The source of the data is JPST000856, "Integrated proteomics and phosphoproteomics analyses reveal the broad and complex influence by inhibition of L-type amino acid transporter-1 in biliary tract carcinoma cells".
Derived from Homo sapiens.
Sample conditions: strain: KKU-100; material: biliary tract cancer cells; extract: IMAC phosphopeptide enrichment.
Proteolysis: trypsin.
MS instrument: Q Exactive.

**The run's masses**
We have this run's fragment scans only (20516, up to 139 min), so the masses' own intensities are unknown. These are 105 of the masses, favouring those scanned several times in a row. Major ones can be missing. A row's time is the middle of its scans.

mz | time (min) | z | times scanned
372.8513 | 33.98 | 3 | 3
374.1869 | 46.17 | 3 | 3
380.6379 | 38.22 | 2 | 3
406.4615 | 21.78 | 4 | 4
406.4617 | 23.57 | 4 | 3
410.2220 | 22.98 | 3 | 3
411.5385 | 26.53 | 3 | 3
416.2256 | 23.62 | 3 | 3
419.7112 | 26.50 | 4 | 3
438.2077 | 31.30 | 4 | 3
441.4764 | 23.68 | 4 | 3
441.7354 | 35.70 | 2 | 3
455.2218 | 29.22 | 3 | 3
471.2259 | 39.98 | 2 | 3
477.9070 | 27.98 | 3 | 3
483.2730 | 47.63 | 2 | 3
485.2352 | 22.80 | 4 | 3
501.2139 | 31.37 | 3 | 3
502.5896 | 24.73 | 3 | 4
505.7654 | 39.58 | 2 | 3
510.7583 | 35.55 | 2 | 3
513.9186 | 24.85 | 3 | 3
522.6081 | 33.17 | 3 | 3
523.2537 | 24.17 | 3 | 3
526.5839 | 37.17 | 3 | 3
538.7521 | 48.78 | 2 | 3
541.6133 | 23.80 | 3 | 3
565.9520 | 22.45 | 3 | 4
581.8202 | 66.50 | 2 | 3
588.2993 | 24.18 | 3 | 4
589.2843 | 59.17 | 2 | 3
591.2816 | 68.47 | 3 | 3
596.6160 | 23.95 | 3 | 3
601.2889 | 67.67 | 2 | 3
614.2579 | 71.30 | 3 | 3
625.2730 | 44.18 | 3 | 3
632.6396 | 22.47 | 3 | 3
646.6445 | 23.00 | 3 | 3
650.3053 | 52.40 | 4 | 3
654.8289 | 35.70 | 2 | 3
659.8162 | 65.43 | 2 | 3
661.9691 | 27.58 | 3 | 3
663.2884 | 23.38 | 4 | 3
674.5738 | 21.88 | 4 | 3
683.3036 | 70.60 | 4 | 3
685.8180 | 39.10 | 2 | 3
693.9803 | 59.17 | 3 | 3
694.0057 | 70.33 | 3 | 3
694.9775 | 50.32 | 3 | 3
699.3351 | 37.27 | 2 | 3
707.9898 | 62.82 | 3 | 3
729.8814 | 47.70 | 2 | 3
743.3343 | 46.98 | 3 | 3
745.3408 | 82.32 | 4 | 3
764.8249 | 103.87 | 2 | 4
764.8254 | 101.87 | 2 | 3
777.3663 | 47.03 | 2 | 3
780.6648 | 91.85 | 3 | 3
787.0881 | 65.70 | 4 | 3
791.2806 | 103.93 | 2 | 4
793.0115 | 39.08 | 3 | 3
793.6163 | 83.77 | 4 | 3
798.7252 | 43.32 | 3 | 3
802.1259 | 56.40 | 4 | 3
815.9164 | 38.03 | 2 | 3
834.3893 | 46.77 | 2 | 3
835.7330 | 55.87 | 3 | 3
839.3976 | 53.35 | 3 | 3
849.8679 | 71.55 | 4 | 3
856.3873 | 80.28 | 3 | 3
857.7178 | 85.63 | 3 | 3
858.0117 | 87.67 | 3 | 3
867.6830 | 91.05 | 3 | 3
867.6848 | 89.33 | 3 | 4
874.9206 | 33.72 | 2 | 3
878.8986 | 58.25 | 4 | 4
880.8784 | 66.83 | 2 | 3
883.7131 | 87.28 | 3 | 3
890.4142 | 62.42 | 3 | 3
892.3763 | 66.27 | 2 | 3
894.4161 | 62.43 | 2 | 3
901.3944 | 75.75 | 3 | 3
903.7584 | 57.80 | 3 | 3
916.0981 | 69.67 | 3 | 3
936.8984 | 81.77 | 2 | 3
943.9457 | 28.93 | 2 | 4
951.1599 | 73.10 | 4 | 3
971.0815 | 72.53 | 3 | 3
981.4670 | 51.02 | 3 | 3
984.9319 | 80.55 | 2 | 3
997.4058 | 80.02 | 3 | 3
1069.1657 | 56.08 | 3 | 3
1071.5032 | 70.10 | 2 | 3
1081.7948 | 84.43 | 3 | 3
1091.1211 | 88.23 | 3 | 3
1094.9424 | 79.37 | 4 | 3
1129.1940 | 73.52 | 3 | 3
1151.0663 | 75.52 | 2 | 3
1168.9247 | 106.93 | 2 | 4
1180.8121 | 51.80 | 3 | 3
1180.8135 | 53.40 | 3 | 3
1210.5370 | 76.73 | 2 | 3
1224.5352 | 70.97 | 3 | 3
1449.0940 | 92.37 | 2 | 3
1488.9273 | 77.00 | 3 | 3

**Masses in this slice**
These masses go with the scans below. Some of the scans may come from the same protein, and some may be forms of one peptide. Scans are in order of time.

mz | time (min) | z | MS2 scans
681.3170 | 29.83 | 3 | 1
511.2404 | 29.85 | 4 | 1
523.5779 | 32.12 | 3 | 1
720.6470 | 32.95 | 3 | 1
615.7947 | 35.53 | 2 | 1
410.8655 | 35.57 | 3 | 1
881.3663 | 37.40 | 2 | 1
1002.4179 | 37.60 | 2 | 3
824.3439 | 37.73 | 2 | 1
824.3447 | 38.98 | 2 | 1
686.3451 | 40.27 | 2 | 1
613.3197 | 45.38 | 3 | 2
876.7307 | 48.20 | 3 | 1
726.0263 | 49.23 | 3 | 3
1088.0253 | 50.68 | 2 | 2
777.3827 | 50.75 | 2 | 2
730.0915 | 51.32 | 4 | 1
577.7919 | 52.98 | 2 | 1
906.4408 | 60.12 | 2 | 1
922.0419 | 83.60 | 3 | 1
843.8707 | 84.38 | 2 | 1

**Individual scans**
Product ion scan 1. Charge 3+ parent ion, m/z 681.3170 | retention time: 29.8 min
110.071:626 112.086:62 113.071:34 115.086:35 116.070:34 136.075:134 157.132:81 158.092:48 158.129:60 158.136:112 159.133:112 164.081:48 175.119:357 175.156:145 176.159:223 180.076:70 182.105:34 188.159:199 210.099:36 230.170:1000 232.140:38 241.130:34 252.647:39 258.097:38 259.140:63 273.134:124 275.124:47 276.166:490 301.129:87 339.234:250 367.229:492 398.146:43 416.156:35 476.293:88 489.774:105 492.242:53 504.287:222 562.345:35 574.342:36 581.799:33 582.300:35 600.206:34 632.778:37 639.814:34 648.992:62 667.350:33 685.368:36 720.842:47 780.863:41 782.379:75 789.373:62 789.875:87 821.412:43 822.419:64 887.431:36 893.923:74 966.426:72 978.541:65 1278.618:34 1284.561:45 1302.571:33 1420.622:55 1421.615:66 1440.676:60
Interpretation: (tmt)-HHYDS(ph)DEK(tmt)SETR
P(correct): 0.99
Other candidates: n/a
Labelled peaks: 110.071 imm H | 112.086 imm R-NH3 | 136.075 imm Y | 158.092 y1-NH3 | 175.119 y1 | 230.170 cleaved tag | 252.647 b2^2 | 259.140 y2-NH3 | 273.134 int(HY-CO) | 276.166 y2 | 301.129 int(HY) | 339.234 a1 | 367.229 b1 | 416.156 int(HYD) | 476.293 a2 | 489.774 y6^2 | 492.242 y4 | 504.287 b2 | 574.342 int(EK(tmt)S) | 581.799 y8-H3PO4^2 | 582.300 y8-H3PO4^2 isotope | 667.350 b3 | 720.842 y10-H3PO4^2 | 782.379 b4 | 789.373 y11-H3PO4^2 | 789.875 y11-H3PO4^2 isotope | 966.426 b6-H3PO4 | 978.541 y6 | 1440.676 y10-H3PO4

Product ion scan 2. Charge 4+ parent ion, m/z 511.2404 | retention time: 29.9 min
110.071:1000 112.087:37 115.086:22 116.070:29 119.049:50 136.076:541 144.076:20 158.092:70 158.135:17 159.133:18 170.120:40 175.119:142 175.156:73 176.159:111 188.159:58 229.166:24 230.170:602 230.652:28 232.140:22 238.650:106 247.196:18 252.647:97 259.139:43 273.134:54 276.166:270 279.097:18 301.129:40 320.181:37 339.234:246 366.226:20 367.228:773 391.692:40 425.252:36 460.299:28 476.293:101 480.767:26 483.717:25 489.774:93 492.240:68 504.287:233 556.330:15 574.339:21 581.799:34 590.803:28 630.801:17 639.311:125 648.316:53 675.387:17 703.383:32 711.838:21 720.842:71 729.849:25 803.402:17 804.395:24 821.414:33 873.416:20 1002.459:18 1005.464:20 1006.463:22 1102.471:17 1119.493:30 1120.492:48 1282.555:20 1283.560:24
Same neutral mass as scan 1, at another charge and at about the same time. Recurring here: scan 1's b1, b2, b2^2, y1, y2, y4 and y6^2.
Interpretation: (tmt)-HHYDS(ph)DEK(tmt)SETR
P(correct): 0.99
Other candidates: n/a
Labelled peaks: 110.071 imm H | 112.087 imm R-NH3 | 136.076 imm Y | 158.092 y1-NH3 | 175.119 y1 | 230.170 cleaved tag | 252.647 b2^2 | 259.139 y2-NH3 | 273.134 int(HY-CO) | 276.166 y2 | 279.097 int(YD) | 301.129 int(HY) | 339.234 a1 | 367.228 b1 | 391.692 b4^2 | 425.252 y5^2 | 476.293 a2 | 480.767 y6-H2O^2 | 483.717 b6-H3PO4^2 | 489.774 y6^2 | 492.240 y4 | 504.287 b2 | 556.330 int(EK(tmt)S-H2O) | 574.339 int(EK(tmt)S) | 581.799 y8-H3PO4^2 | 639.311 y9-H3PO4^2 | 675.387 int(K(tmt)SET) | 703.383 int(EK(tmt)SE) | 720.842 y10-H3PO4^2

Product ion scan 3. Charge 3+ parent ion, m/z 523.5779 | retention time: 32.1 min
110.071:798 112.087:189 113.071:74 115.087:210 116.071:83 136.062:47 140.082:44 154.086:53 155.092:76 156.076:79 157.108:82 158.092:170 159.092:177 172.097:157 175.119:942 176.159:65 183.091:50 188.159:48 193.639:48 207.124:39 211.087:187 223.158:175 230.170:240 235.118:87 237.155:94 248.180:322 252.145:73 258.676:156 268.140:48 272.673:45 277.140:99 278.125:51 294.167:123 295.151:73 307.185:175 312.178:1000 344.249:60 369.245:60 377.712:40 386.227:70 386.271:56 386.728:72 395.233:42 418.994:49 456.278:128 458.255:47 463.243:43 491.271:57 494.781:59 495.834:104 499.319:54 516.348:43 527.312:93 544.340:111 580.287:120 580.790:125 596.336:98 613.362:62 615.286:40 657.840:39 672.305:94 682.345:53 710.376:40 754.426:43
Interpretation: (tmt)-RSAS(ph)WGSTDHR
P(correct): 0.99
Other candidates: n/a
Labelled peaks: 110.071 imm H | 112.087 imm R-NH3 | 157.108 y1-H2O | 158.092 y1-NH3 | 159.092 imm W | 175.119 y1 | 193.639 b1^2 | 230.170 cleaved tag | 237.155 b2^2 | 272.673 b3^2 | 294.167 y2-H2O | 295.151 y2-NH3 | 307.185 b4-H3PO4^2 | 312.178 y2 | 386.271 b1 | 456.278 b2-NH3 | 516.348 a3 | 527.312 b3-NH3 | 544.340 b3 | 580.287 b9-H3PO4^2 | 580.790 b9-H3PO4^2 isotope | 613.362 b4-H3PO4 | 615.286 y5 | 672.305 y6

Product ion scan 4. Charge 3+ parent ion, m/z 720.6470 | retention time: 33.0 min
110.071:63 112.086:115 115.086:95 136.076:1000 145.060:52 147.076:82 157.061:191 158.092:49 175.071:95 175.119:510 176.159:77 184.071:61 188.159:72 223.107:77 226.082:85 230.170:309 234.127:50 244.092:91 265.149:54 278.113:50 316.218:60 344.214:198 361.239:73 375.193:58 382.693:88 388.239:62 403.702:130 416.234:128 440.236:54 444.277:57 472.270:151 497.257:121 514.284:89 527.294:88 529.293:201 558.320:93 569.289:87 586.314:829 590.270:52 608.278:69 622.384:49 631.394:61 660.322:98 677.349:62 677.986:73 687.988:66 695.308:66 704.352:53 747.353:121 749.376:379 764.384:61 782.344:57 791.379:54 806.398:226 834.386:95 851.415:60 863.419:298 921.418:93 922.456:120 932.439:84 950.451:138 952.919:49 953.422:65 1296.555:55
Interpretation: (tmt)-NQGGYGGSSSSSSYGS(ph)GRR
P(correct): 0.95
Other candidates: n/a
Labelled peaks: 112.086 imm R-NH3 | 136.076 imm Y | 145.060 int(GS) | 147.076 int(SS-CO) | 157.061 int(SS-H2O) | 158.092 y1-NH3 | 175.071 int(SS) | 175.119 y1 | 230.170 cleaved tag | 278.113 int(GGY) | 316.218 a1 | 344.214 b1 | 382.693 y7-H3PO4^2 | 388.239 y3 | 444.277 a2 | 472.270 b2 | 514.284 y5-H3PO4 | 529.293 b3 | 558.320 a4 | 569.289 b4-NH3 | 586.314 b4 | 677.349 y6-H3PO4 | 687.988 parent-H3PO4^3 | 749.376 b5 | 764.384 y7-H3PO4 | 806.398 b6 | 851.415 y8-H3PO4 | 863.419 b7 | 922.456 a8 | 932.439 b8-H2O | 950.451 b8

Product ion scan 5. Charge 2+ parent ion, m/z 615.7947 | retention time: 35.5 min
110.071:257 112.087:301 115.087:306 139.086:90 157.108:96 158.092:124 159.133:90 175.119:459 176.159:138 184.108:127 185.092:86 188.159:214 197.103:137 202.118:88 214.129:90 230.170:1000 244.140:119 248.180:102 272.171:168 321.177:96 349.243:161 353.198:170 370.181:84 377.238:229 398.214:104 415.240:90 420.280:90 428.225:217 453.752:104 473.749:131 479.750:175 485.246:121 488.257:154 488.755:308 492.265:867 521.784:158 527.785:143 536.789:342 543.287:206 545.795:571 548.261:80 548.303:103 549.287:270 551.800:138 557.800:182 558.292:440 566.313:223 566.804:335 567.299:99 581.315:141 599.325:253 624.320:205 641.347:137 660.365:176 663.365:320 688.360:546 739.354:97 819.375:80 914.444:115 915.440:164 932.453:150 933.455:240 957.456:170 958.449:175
Interpretation: (tmt)-FDGRPSS(ph)R
P(correct): 0.98
Other candidates: n/a
Labelled peaks: 112.087 imm R-NH3 | 157.108 y1-H2O | 158.092 y1-NH3 | 175.119 y1 | 230.170 cleaved tag | 244.140 y2-H3PO4 | 321.177 y6-H3PO4^2 | 349.243 a1 | 353.198 b4^2 | 377.238 b1 | 398.214 int(GRPS) | 428.225 y4-H3PO4 | 479.750 b7-H3PO4^2 | 492.265 b2 | 549.287 b3 | 566.804 parent-H3PO4^2 | 641.347 y6-H3PO4 | 688.360 b4-NH3

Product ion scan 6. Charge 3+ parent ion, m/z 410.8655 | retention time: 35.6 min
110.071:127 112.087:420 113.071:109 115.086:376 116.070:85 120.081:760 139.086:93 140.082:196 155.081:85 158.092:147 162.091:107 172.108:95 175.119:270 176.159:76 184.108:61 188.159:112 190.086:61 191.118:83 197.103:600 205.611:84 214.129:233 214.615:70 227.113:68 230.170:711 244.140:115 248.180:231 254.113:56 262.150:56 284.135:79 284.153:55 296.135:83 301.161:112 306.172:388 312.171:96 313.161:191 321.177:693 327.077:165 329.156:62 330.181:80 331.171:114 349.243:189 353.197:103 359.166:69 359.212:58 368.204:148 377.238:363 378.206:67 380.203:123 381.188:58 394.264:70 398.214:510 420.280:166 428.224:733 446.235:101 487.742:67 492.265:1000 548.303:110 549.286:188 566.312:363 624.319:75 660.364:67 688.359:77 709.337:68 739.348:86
Same neutral mass as scan 5, at another charge and at about the same time. A modification may sit on another residue here, which would move the fragments between the two sites. The peaks in common include scan 5's b1, b2, b3, b4^2 and y1.
Interpretation: (tmt)-FDGRPS(ph)SR
P(correct): 0.60
Other candidates: (tmt)-FDGRPSS(ph)R 0.35
Positional isomers that this scan does not fully resolve.
Labelled peaks (best match): 112.087 imm R-NH3 | 120.081 imm F | 158.092 y1-NH3 | 175.119 y1 | 214.615 y4-H3PO4^2 | 230.170 cleaved tag | 244.140 y2-H2O | 262.150 y2 | 321.177 y6-H3PO4^2 | 329.156 int(DGR) | 331.171 y3-H3PO4 | 349.243 a1 | 353.197 b4^2 | 377.238 b1 | 378.206 parent-H3PO4^3 | 428.224 y4-H3PO4 | 492.265 b2 | 549.286 b3 | 688.359 b4-NH3

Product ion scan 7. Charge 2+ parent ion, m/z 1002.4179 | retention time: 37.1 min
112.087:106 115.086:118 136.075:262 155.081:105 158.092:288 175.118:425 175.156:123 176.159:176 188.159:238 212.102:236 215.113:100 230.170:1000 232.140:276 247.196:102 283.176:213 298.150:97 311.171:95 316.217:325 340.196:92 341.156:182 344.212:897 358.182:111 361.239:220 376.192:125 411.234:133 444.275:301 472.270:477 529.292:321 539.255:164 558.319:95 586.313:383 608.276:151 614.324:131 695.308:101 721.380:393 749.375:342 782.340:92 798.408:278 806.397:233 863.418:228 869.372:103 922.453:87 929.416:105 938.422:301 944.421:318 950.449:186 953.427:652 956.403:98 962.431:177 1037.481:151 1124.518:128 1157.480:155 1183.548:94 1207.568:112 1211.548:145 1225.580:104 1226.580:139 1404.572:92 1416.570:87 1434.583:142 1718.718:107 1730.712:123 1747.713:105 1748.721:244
Compared with scan 4, the neutral mass is about 156.10 Da lighter. Recurring here: that scan's b2, b3, b4, b5, b6, b7, b8 and y1. Moved by the same mass: that scan's y3 to 232.140 (y2 here).
Interpretation: (tmt)-NQGGYGGSSSSSS(ph)YGSGR
P(correct): 0.90
Other candidates: (tmt)-NQGGYGGSSSSS(ph)SYGSGR 0.05
Positional isomers that this scan does not fully resolve.
Labelled peaks (best match): 112.087 imm R-NH3 | 136.075 imm Y | 158.092 y1-NH3 | 175.118 y1 | 215.113 y2-NH3 | 230.170 cleaved tag | 232.140 y2 | 316.217 a1 | 344.212 b1 | 358.182 y4-H2O | 376.192 y4 | 444.275 a2 | 472.270 b2 | 529.292 b3 | 539.255 y5 | 558.319 a4 | 586.313 b4 | 608.276 y6-H3PO4 | 695.308 y7-H3PO4 | 721.380 a5 | 749.375 b5 | 782.340 y8-H3PO4 | 806.397 b6 | 863.418 b7 | 869.372 y9-H3PO4 | 922.453 a8 | 950.449 b8 | 953.427 parent-H3PO4^2 | 956.403 y10-H3PO4 | 1037.481 b9 | 1124.518 b10 | 1157.480 y13-H3PO4 | 1183.548 a11 | 1211.548 b11 | 1434.583 y16-H3PO4

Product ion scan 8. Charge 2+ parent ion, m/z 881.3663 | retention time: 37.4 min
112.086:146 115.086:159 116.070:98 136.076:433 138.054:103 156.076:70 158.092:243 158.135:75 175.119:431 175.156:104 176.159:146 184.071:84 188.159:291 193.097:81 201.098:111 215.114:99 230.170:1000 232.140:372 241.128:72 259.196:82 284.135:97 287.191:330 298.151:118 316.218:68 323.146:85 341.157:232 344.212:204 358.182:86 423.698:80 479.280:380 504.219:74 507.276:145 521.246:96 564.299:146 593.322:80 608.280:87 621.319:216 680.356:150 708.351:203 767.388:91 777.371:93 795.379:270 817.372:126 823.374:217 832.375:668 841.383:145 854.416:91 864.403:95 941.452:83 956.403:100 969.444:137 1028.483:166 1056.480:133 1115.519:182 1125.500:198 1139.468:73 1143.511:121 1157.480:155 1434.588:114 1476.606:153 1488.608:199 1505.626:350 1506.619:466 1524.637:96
Compared with scan 7, the neutral mass is about 242.10 Da lighter. Recurring here: that scan's y1 and y2. Moved by the same mass: that scan's b3 to 287.191 (b1 here), b4 to 344.212 (b2 here), b5 to 507.276 (b3 here), b6 to 564.299 (b4 here), b7 to 621.319 (b5 here).
Interpretation: (tmt)-GGYGGSSSSSSYGS(ph)GR
P(correct): 0.99
Other candidates: n/a
Labelled peaks: 112.086 imm R-NH3 | 136.076 imm Y | 158.092 y1-NH3 | 175.119 y1 | 215.114 y2-NH3 | 230.170 cleaved tag | 232.140 y2 | 259.196 a1 | 287.191 b1 | 316.218 a2 | 344.212 b2 | 358.182 y4-H3PO4 | 479.280 a3 | 507.276 b3 | 521.246 y5-H3PO4 | 564.299 b4 | 593.322 a5 | 608.280 y6-H3PO4 | 621.319 b5 | 680.356 a6 | 708.351 b6 | 767.388 a7 | 777.371 b7-H2O | 795.379 b7 | 832.375 parent-H3PO4^2 | 864.403 b8-H2O | 941.452 a9 | 956.403 y10-H3PO4 | 969.444 b9 | 1028.483 a10 | 1056.480 b10 | 1115.519 a11 | 1125.500 b11-H2O | 1143.511 b11 | 1157.480 y13-H3PO4

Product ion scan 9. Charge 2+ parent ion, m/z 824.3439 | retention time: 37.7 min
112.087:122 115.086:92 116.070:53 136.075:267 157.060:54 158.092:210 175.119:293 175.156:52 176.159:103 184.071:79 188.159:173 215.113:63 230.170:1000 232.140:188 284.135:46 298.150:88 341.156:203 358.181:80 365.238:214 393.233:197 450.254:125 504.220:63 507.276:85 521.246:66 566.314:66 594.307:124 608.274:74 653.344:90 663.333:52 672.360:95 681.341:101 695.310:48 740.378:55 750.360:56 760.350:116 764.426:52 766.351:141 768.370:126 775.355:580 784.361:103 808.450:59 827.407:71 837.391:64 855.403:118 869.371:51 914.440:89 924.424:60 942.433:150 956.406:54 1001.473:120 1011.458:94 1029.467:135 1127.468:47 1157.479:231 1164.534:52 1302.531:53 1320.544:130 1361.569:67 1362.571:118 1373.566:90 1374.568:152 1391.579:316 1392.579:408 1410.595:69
Compared with scan 8, the neutral mass is about 114.04 Da lighter. Shared peaks include scan 8's y1 and y2. Shifted by that mass: scan 8's b3 to 393.233 (b1 here), b4 to 450.254 (b2 here), b5 to 507.276 (b3 here), b6 to 594.307 (b4 here), b7 to 681.341 (b5 here).
Interpretation: (tmt)-YGGSSSSSSYGS(ph)GR
P(correct): 0.99
Other candidates: n/a
Labelled peaks: 112.087 imm R-NH3 | 136.075 imm Y | 158.092 y1-NH3 | 175.119 y1 | 215.113 y2-NH3 | 230.170 cleaved tag | 232.140 y2 | 358.181 y4-H3PO4 | 365.238 a1 | 393.233 b1 | 450.254 b2 | 507.276 b3 | 521.246 y5-H3PO4 | 566.314 a4 | 594.307 b4 | 608.274 y6-H3PO4 | 653.344 a5 | 663.333 b5-H2O | 681.341 b5 | 695.310 y7-H3PO4 | 740.378 a6 | 750.360 b6-H2O | 768.370 b6 | 775.355 parent-H3PO4^2 | 827.407 a7 | 837.391 b7-H2O | 855.403 b7 | 869.371 y9-H3PO4 | 914.440 a8 | 924.424 b8-H2O | 942.433 b8 | 956.406 y10-H3PO4 | 1001.473 a9 | 1011.458 b9-H2O | 1029.467 b9 | 1157.479 y13-H3PO4

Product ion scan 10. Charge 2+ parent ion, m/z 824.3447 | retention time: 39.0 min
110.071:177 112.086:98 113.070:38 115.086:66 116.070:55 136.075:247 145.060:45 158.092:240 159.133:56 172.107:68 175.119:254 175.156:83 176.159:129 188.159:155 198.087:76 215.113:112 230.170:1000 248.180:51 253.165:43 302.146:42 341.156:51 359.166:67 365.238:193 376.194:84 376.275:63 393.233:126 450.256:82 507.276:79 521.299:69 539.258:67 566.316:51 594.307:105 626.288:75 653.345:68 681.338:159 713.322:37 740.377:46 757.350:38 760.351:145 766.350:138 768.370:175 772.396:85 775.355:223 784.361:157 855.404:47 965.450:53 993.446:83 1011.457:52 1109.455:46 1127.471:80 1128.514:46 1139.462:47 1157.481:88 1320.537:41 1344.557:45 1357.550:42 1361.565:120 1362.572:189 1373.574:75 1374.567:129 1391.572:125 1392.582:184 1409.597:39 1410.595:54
The same precursor as scan 9. A modification may sit on another residue here, which would move the fragments between the two sites. The peaks in common include scan 9's b1, b2, b3, b4, b5, b6, b7 and y1.
Interpretation: (tmt)-YGGSSSSS(ph)SYGSGR
P(correct): 0.75
Other candidates: (tmt)-YGGSSSS(ph)SSYGSGR 0.10; (tmt)-YGGSSSSSS(ph)YGSGR 0.05
Positional isomers that this scan does not fully resolve.
Labelled peaks (best match): 112.086 imm R-NH3 | 136.075 imm Y | 158.092 y1-NH3 | 175.119 y1 | 215.113 y2-NH3 | 230.170 cleaved tag | 302.146 y3-NH3 | 359.166 y4-NH3 | 365.238 a1 | 376.194 y4 | 393.233 b1 | 450.256 b2 | 507.276 b3 | 539.258 y5 | 566.316 a4 | 594.307 b4 | 626.288 y6 | 653.345 a5 | 681.338 b5 | 740.377 a6 | 768.370 b6 | 775.355 parent-H3PO4^2 | 855.404 b7 | 1011.457 b9-H3PO4 | 1157.481 y13-H3PO4

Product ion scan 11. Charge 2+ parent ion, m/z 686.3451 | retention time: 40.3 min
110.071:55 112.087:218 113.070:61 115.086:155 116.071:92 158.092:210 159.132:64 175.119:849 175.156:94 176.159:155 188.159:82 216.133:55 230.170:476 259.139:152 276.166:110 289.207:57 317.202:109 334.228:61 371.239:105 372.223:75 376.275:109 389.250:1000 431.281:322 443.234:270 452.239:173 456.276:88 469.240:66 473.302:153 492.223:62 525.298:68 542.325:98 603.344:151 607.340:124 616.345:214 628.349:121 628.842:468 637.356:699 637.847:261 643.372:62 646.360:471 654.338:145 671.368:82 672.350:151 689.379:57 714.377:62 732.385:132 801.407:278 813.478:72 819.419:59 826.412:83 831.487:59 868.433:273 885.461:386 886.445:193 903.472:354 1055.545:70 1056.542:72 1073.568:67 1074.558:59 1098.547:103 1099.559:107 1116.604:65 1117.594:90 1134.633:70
Interpretation: (tmt)-SRS(ph)EVDLTR
P(correct): 0.99
Other candidates: n/a
Labelled peaks: 112.087 imm R-NH3 | 158.092 y1-NH3 | 175.119 y1 | 230.170 cleaved tag | 259.139 y2-NH3 | 276.166 y2 | 289.207 a1 | 317.202 b1 | 371.239 y3-H2O | 372.223 y3-NH3 | 389.250 y3 | 443.234 b6-H3PO4^2 | 456.276 b2-NH3 | 473.302 b2 | 492.223 b6^2 | 542.325 b3-H3PO4 | 603.344 y5 | 637.356 parent-H3PO4^2 | 671.368 b4-H3PO4 | 714.377 y6-H2O | 732.385 y6 | 801.407 y7-H3PO4 | 885.461 b6-H3PO4

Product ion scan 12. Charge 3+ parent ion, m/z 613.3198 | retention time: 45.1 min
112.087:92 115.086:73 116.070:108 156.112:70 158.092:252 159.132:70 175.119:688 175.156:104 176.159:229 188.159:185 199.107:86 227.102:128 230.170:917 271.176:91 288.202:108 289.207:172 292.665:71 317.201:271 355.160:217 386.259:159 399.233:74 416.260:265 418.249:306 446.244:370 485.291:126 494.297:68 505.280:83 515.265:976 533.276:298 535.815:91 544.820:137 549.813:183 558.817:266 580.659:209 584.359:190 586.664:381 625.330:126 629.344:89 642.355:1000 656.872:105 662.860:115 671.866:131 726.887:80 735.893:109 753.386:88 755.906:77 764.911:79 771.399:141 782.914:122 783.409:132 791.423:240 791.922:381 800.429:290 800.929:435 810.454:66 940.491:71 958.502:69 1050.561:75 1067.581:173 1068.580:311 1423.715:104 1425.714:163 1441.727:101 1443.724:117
Interpretation: (tmt)-SES(ph)PK(tmt)EPEQLR
P(correct): 0.99
Other candidates: n/a
Labelled peaks: 112.087 imm R-NH3 | 158.092 y1-NH3 | 175.119 y1 | 199.107 int(EP-CO) | 227.102 int(EP) | 230.170 cleaved tag | 271.176 y2-NH3 | 288.202 y2 | 289.207 a1 | 317.201 b1 | 355.160 int(PEQ) | 399.233 y3-NH3 | 416.260 y3 | 418.249 a2 | 446.244 b2 | 485.291 b5-H3PO4^2 | 515.265 b3-H3PO4 | 549.813 b6-H3PO4^2 | 580.659 parent-H3PO4^3 | 584.359 int(PK(tmt)E) | 625.330 y5-NH3 | 642.355 y5 | 662.860 b8-H3PO4^2 | 726.887 b9-H3PO4^2 | 753.386 y6-H2O | 771.399 y6 | 810.454 int(PK(tmt)EPE)

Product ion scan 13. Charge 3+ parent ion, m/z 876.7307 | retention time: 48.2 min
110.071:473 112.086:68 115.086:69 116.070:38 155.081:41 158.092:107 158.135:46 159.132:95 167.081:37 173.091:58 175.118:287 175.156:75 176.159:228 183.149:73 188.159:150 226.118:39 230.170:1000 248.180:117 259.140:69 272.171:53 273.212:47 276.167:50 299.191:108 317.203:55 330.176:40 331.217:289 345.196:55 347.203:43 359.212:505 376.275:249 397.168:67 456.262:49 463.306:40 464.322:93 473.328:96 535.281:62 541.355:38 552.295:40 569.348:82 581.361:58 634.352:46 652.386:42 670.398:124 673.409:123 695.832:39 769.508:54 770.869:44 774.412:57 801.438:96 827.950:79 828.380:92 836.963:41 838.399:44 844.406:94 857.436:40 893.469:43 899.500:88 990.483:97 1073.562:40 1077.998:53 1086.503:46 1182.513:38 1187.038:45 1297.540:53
Interpretation: (tmt)-EPLTMHSDREDDTAS(ph)VSTATR
P(correct): 0.90
Other candidates: (tmt)-EPLTMHSDREDDT(ph)ASVSTATR 0.10
Positional isomers that this scan does not fully resolve.
Labelled peaks (best match): 110.071 imm H | 112.086 imm R-NH3 | 155.081 int(TA-H2O) | 158.092 y1-NH3 | 173.091 int(TA) | 175.118 y1 | 230.170 cleaved tag | 259.140 y2-NH3 | 276.167 y2 | 330.176 y3-NH3 | 331.217 a1 | 347.203 y3 | 359.212 b1 | 456.262 b2 | 535.281 y5 | 541.355 a3 | 569.348 b3 | 634.352 y6 | 652.386 b4-H2O | 670.398 b4 | 695.832 y13-H3PO4^2 | 770.869 b11^2 | 774.412 y8-H3PO4 | 801.438 b5 | 828.380 b12^2 | 990.483 y10-H3PO4 | 1086.503 y20-H3PO4^2

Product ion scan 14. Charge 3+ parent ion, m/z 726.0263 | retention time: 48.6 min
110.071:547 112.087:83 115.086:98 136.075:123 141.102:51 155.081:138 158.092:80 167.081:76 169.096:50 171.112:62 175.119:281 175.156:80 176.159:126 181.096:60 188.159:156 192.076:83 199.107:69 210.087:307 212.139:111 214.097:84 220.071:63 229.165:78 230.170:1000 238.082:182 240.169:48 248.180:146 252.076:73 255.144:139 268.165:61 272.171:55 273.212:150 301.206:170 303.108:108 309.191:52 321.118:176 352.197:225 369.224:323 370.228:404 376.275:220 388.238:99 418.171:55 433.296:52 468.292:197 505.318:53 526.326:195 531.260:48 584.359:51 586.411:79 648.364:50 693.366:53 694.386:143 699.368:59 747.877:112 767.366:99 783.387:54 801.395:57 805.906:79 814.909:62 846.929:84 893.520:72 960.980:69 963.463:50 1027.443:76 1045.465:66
Interpretation: (tmt)-AS(ph)PNSDEDK(tmt)PEVPPR
P(correct): 0.55
Other candidates: (tmt)-ASPNS(ph)DEDK(tmt)PEVPPR 0.40
Positional isomers that this scan does not fully resolve.
Labelled peaks (best match): 112.087 imm R-NH3 | 158.092 y1-NH3 | 175.119 y1 | 230.170 cleaved tag | 255.144 y2-NH3 | 272.171 y2 | 273.212 a1 | 301.206 b1 | 352.197 y3-NH3 | 369.224 y3 | 370.228 b2-H3PO4 | 468.292 y4 | 526.326 y7^2 | 584.359 int(K(tmt)PE) | 648.364 y9^2 | 693.366 parent-H3PO4^3 | 694.386 y6 | 783.387 b6-H3PO4 | 805.906 b11-H3PO4^2 | 1027.443 b8-H3PO4

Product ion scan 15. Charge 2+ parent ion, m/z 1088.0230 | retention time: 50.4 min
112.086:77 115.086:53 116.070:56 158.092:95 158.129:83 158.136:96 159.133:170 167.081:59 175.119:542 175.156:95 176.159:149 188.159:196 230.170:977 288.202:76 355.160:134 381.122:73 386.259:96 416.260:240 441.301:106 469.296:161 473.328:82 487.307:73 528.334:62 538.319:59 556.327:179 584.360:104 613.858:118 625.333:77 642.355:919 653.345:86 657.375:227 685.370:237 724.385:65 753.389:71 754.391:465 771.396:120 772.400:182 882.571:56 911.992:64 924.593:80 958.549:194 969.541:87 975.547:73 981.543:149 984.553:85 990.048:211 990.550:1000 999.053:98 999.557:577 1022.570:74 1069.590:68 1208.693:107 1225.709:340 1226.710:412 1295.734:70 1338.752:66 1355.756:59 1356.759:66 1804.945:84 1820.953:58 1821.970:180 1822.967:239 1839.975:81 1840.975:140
Relative to scan 12, this peptide measures about 337.09 Da heavier. Recurring here: that scan's y1, y2, y3, y5 and y6.
Interpretation: (ac)-SK(tmt)S(ph)ES(ph)PK(tmt)EPEQLR
P(correct): 0.85
Other candidates: other 0.15
Labelled peaks: 112.086 imm R-NH3 | 158.092 y1-NH3 | 175.119 y1 | 230.170 cleaved tag | 288.202 y2 | 355.160 int(PEQ) | 416.260 y3 | 469.296 b2-H2O | 487.307 b2 | 556.327 b3-H3PO4 | 584.360 int(PK(tmt)E) | 625.333 y5-NH3 | 642.355 y5 | 685.370 b4-H3PO4 | 753.389 y6-H2O | 771.396 y6 | 1225.709 y8 | 1226.710 y8 isotope

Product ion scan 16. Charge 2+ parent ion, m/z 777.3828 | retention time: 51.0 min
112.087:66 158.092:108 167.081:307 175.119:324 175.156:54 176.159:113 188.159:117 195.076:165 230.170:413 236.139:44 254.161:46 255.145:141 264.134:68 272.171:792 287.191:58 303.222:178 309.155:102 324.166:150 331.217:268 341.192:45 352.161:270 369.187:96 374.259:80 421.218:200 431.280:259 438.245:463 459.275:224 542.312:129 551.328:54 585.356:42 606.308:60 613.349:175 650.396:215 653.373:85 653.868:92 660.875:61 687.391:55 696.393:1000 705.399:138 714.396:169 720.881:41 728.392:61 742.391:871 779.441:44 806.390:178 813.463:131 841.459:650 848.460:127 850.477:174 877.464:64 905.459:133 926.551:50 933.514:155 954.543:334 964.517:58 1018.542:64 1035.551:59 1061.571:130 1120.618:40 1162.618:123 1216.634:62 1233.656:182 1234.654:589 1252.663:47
Interpretation: (tmt)-TQM(ox)AEVLPS(ph)PR
P(correct): 0.99
Other candidates: n/a
Labelled peaks: 112.087 imm R-NH3 | 158.092 y1-NH3 | 175.119 y1 | 230.170 cleaved tag | 254.161 y2-H2O | 255.145 y2-NH3 | 272.171 y2 | 303.222 a1 | 331.217 b1 | 341.192 y3-H3PO4 | 431.280 a2 | 438.245 y4-H3PO4 | 459.275 b2 | 542.312 b3-CH4SO | 551.328 y5-H3PO4 | 606.308 b3 | 613.349 b4-CH4SO | 650.396 y6-H3PO4 | 728.392 parent-H3PO4^2 | 742.391 b5-CH4SO | 779.441 y7-H3PO4 | 806.390 b5 | 841.459 b6-CH4SO | 850.477 y8-H3PO4 | 877.464 a6 | 905.459 b6 | 954.543 b7-CH4SO | 1018.542 b7

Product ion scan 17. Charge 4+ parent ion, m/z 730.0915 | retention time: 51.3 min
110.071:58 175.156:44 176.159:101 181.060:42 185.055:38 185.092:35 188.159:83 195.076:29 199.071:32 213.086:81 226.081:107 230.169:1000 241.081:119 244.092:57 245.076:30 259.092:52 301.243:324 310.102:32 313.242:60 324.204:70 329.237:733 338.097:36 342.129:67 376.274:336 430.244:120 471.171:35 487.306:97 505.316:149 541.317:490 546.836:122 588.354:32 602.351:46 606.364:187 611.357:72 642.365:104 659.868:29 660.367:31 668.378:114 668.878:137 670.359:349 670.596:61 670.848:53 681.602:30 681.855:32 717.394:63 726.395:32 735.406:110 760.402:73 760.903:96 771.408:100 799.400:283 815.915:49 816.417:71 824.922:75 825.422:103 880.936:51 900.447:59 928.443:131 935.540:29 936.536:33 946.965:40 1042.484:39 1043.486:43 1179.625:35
Interpretation: (tmt)-VPDEEENEES(ph)DNEK(tmt)ETEK(tmt)
P(correct): 0.99
Other candidates: n/a
Labelled peaks: 185.092 int(PD-CO) | 213.086 int(PD) | 226.081 int(EN-H2O) | 230.169 cleaved tag | 241.081 int(EE-H2O) | 244.092 int(EN) | 245.076 int(DE) | 259.092 int(EE) | 301.243 a1 | 329.237 b1 | 342.129 int(PDE) | 376.274 y1 | 471.171 int(PDEE) | 487.306 y2-H2O | 505.316 y2 | 541.317 b3 | 546.836 y5^2 | 588.354 y3-H2O | 602.351 y6-H2O^2 | 606.364 y3 | 611.357 y6^2 | 642.365 a4 | 659.868 y7-NH3^2 | 660.367 y7-NH3^2 isotope | 668.378 y7^2 | 668.878 y7^2 isotope | 670.359 b4 | 717.394 y4-H2O | 735.406 y4 | 760.402 y9-H3PO4^2 | 760.903 y9-H3PO4^2 isotope | 771.408 a5 | 799.400 b5 | 824.922 y10-H3PO4^2 | 825.422 y10-H3PO4^2 isotope | 900.447 a6 | 928.443 b6 | 1042.484 b7 | 1043.486 b7 isotope

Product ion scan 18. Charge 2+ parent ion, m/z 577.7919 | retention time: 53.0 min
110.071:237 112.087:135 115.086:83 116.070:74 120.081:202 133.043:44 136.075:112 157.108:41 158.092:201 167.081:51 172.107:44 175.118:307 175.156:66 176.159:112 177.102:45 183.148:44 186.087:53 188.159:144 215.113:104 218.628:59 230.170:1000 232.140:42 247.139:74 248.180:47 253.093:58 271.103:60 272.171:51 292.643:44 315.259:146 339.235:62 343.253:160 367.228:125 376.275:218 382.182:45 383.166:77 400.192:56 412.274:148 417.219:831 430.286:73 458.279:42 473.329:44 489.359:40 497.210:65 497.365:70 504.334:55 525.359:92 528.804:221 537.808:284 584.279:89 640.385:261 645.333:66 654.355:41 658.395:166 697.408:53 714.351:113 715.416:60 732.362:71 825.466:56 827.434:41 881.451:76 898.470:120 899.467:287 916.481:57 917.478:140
Interpretation: (tmt)-LS(ph)LDGQGR
P(correct): 0.99
Other candidates: n/a
Labelled peaks: 112.087 imm R-NH3 | 157.108 y1-H2O | 158.092 y1-NH3 | 175.118 y1 | 215.113 y2-NH3 | 230.170 cleaved tag | 232.140 y2 | 315.259 a1 | 343.253 b1 | 400.192 y4-NH3 | 412.274 b2-H3PO4 | 417.219 y4 | 525.359 b3-H3PO4 | 528.804 parent-H3PO4^2 | 640.385 b4-H3PO4 | 645.333 y6 | 697.408 b5-H3PO4 | 714.351 y7-H3PO4 | 825.466 b6-H3PO4

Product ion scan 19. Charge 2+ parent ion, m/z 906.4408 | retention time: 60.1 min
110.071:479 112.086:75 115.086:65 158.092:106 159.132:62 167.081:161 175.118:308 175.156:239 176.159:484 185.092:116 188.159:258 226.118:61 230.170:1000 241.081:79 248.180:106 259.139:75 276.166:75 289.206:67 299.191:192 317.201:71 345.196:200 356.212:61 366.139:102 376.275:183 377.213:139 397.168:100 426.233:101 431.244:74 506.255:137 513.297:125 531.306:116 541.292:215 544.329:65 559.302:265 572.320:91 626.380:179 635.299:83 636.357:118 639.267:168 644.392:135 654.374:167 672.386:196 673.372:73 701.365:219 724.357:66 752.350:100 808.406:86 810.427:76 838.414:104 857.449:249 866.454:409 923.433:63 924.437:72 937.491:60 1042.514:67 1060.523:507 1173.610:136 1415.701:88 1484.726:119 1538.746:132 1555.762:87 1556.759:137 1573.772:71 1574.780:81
Interpretation: (tmt)-S(ph)GGQLPSLQEETTR
P(correct): 0.99
Other candidates: n/a
Labelled peaks: 112.086 imm R-NH3 | 158.092 y1-NH3 | 175.118 y1 | 230.170 cleaved tag | 259.139 y2-NH3 | 276.166 y2 | 356.212 b2-H3PO4 | 377.213 y3 | 397.168 b1 | 426.233 int(QLPS) | 506.255 y4 | 541.292 b4-H3PO4 | 635.299 y5 | 639.267 b4 | 654.374 b5-H3PO4 | 724.357 a5 | 752.350 b5 | 857.449 parent-H3PO4^2 | 1042.514 y9-H2O | 1060.523 y9 | 1173.610 y10 | 1415.701 y13

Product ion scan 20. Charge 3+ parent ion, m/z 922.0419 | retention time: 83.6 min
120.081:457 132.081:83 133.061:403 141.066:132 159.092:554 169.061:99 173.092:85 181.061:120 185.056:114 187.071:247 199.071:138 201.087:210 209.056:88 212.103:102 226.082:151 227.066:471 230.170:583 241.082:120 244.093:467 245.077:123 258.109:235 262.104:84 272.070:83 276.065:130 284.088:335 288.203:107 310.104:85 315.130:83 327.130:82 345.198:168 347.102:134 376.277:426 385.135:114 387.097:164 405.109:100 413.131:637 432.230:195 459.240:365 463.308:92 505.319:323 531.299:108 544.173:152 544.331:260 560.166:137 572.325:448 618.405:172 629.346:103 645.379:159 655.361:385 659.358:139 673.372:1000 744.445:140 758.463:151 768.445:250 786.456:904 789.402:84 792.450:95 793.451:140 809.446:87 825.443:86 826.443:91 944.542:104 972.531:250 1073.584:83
Interpretation: (tmt)-DNLTLWTS(ph)DSAGEEC(cam)DAAEGAEN
P(correct): 0.50
Other candidates: (tmt)-DNLTLWTSDS(ph)AGEEC(cam)DAAEGAEN 0.35; (tmt)-DNLTLWT(ph)SDSAGEEC(cam)DAAEGAEN 0.05
Positional isomers that this scan does not fully resolve.
Labelled peaks (best match): 133.061 y1 | 159.092 imm W | 169.061 int(GE-H2O) | 173.092 int(AE-CO) | 187.071 int(GE) | 201.087 int(AE) | 230.170 cleaved tag | 244.093 y2-H2O | 245.077 y2-NH3 | 258.109 int(AGE) | 262.104 y2 | 276.065 int(C(cam)D) | 315.130 y3-H2O | 345.198 b1 | 347.102 int(C(cam)DA) | 387.097 int(EC(cam)D-H2O) | 405.109 int(EC(cam)D) | 459.240 b2 | 544.331 a3 | 572.325 b3 | 645.379 a4 | 655.361 b4-H2O | 673.372 b4 | 758.463 a5 | 768.445 b5-H2O | 786.456 b5 | 944.542 a6 | 972.531 b6 | 1073.584 b7

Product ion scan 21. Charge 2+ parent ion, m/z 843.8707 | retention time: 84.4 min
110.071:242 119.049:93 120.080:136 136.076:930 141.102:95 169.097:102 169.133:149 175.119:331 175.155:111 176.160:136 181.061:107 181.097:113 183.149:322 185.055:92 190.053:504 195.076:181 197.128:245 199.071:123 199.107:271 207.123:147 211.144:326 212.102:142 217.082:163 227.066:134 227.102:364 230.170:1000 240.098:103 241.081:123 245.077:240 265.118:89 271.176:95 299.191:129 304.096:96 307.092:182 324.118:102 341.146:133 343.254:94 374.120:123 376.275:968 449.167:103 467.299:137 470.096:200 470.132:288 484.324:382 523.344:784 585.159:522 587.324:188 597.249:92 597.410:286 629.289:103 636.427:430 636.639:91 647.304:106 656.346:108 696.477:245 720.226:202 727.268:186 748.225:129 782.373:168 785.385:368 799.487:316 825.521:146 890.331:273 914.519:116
Interpretation: (ac)-M(ox)NPEY(ph)DYLFK(tmt)
P(correct): 0.99
Other candidates: n/a
Labelled peaks: 120.080 imm F | 136.076 imm Y | 190.053 b1 | 230.170 cleaved tag | 240.098 b2-CH4SO | 304.096 b2 | 341.146 int(NPE) | 376.275 y1 | 470.132 int(PEY(ph)) | 523.344 y2 | 585.159 int(PEY(ph)D) | 636.427 y3 | 748.225 int(PEY(ph)DY) | 799.487 y4 | 914.519 y5

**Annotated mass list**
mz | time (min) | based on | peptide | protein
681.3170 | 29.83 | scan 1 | (tmt)-HHYDS(ph)DEK(tmt)SETR | DDX50
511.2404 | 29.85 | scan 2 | (tmt)-HHYDS(ph)DEK(tmt)SETR | DDX50
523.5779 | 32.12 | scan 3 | (tmt)-RSAS(ph)WGSTDHR | FAM117A
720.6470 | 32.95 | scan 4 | (tmt)-NQGGYGGSSSSSSYGS(ph)GRR | HNRNPA1 (or a close relative)
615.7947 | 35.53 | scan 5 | (tmt)-FDGRPSS(ph)R | KIRREL1
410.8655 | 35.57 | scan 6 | (tmt)-FDGRPS(ph)SR (site uncertain) | KIRREL1
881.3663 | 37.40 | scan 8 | (tmt)-GGYGGSSSSSSYGS(ph)GR | HNRNPA1 (or a close relative)
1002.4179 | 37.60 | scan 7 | (tmt)-NQGGYGGSSSSSS(ph)YGSGR (site uncertain) | HNRNPA1 (or a close relative)
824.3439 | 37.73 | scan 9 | (tmt)-YGGSSSSSSYGS(ph)GR | HNRNPA1 (or a close relative)
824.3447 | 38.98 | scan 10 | (tmt)-YGGSSSSS(ph)SYGSGR (site uncertain) | HNRNPA1 (or a close relative)
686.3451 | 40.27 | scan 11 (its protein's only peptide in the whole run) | (tmt)-SRS(ph)EVDLTR | GMPR2 (rests on one peptide)
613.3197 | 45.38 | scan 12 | (tmt)-SES(ph)PK(tmt)EPEQLR | HNRNPA1 (or a close relative)
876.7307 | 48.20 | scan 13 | (tmt)-EPLTMHSDREDDTAS(ph)VSTATR (site uncertain) | KIRREL1
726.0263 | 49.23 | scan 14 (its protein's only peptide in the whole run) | (tmt)-AS(ph)PNSDEDK(tmt)PEVPPR (site uncertain) | ERRFI1 (rests on one peptide)
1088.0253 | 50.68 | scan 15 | (ac)-SK(tmt)S(ph)ES(ph)PK(tmt)EPEQLR | HNRNPA1 (or a close relative)
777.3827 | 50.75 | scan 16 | (tmt)-TQM(ox)AEVLPS(ph)PR | TOP2A
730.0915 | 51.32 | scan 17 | (tmt)-VPDEEENEES(ph)DNEK(tmt)ETEK(tmt) | TOP2A
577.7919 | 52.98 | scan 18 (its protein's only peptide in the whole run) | (tmt)-LS(ph)LDGQGR | TTC4 (rests on one peptide)
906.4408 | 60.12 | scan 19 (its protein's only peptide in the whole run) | (tmt)-S(ph)GGQLPSLQEETTR | FAM171A1 (rests on one peptide)
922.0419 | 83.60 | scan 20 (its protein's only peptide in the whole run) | (tmt)-DNLTLWTS(ph)DSAGEEC(cam)DAAEGAEN (site uncertain) | YWHAQ (rests on one peptide)
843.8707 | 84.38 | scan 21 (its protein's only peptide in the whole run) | (ac)-M(ox)NPEY(ph)DYLFK(tmt) | RAB1A (or a close relative) (rests on one peptide)

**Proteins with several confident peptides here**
- Scans 4, 7, 8, 9, 10, 12 and 15: 6 peptides of Heterogeneous nuclear ribonucleoprotein A1 (HNRNPA1, P09651). These scans cover residues 2-14 and 353-371 of its 372 residues. Each could also come from a close relative.
- Scans 5, 6 and 13: 2 peptides of Kin of IRRE-like protein 1 (KIRREL1, Q96J84). These scans cover residues 546-566 and 633-640 of its 757 residues.
- Scans 16 and 17: 2 peptides of DNA topoisomerase 2-alpha (TOP2A, P11388). These scans cover residues 1097-1114 and 1205-1215 of its 1531 residues.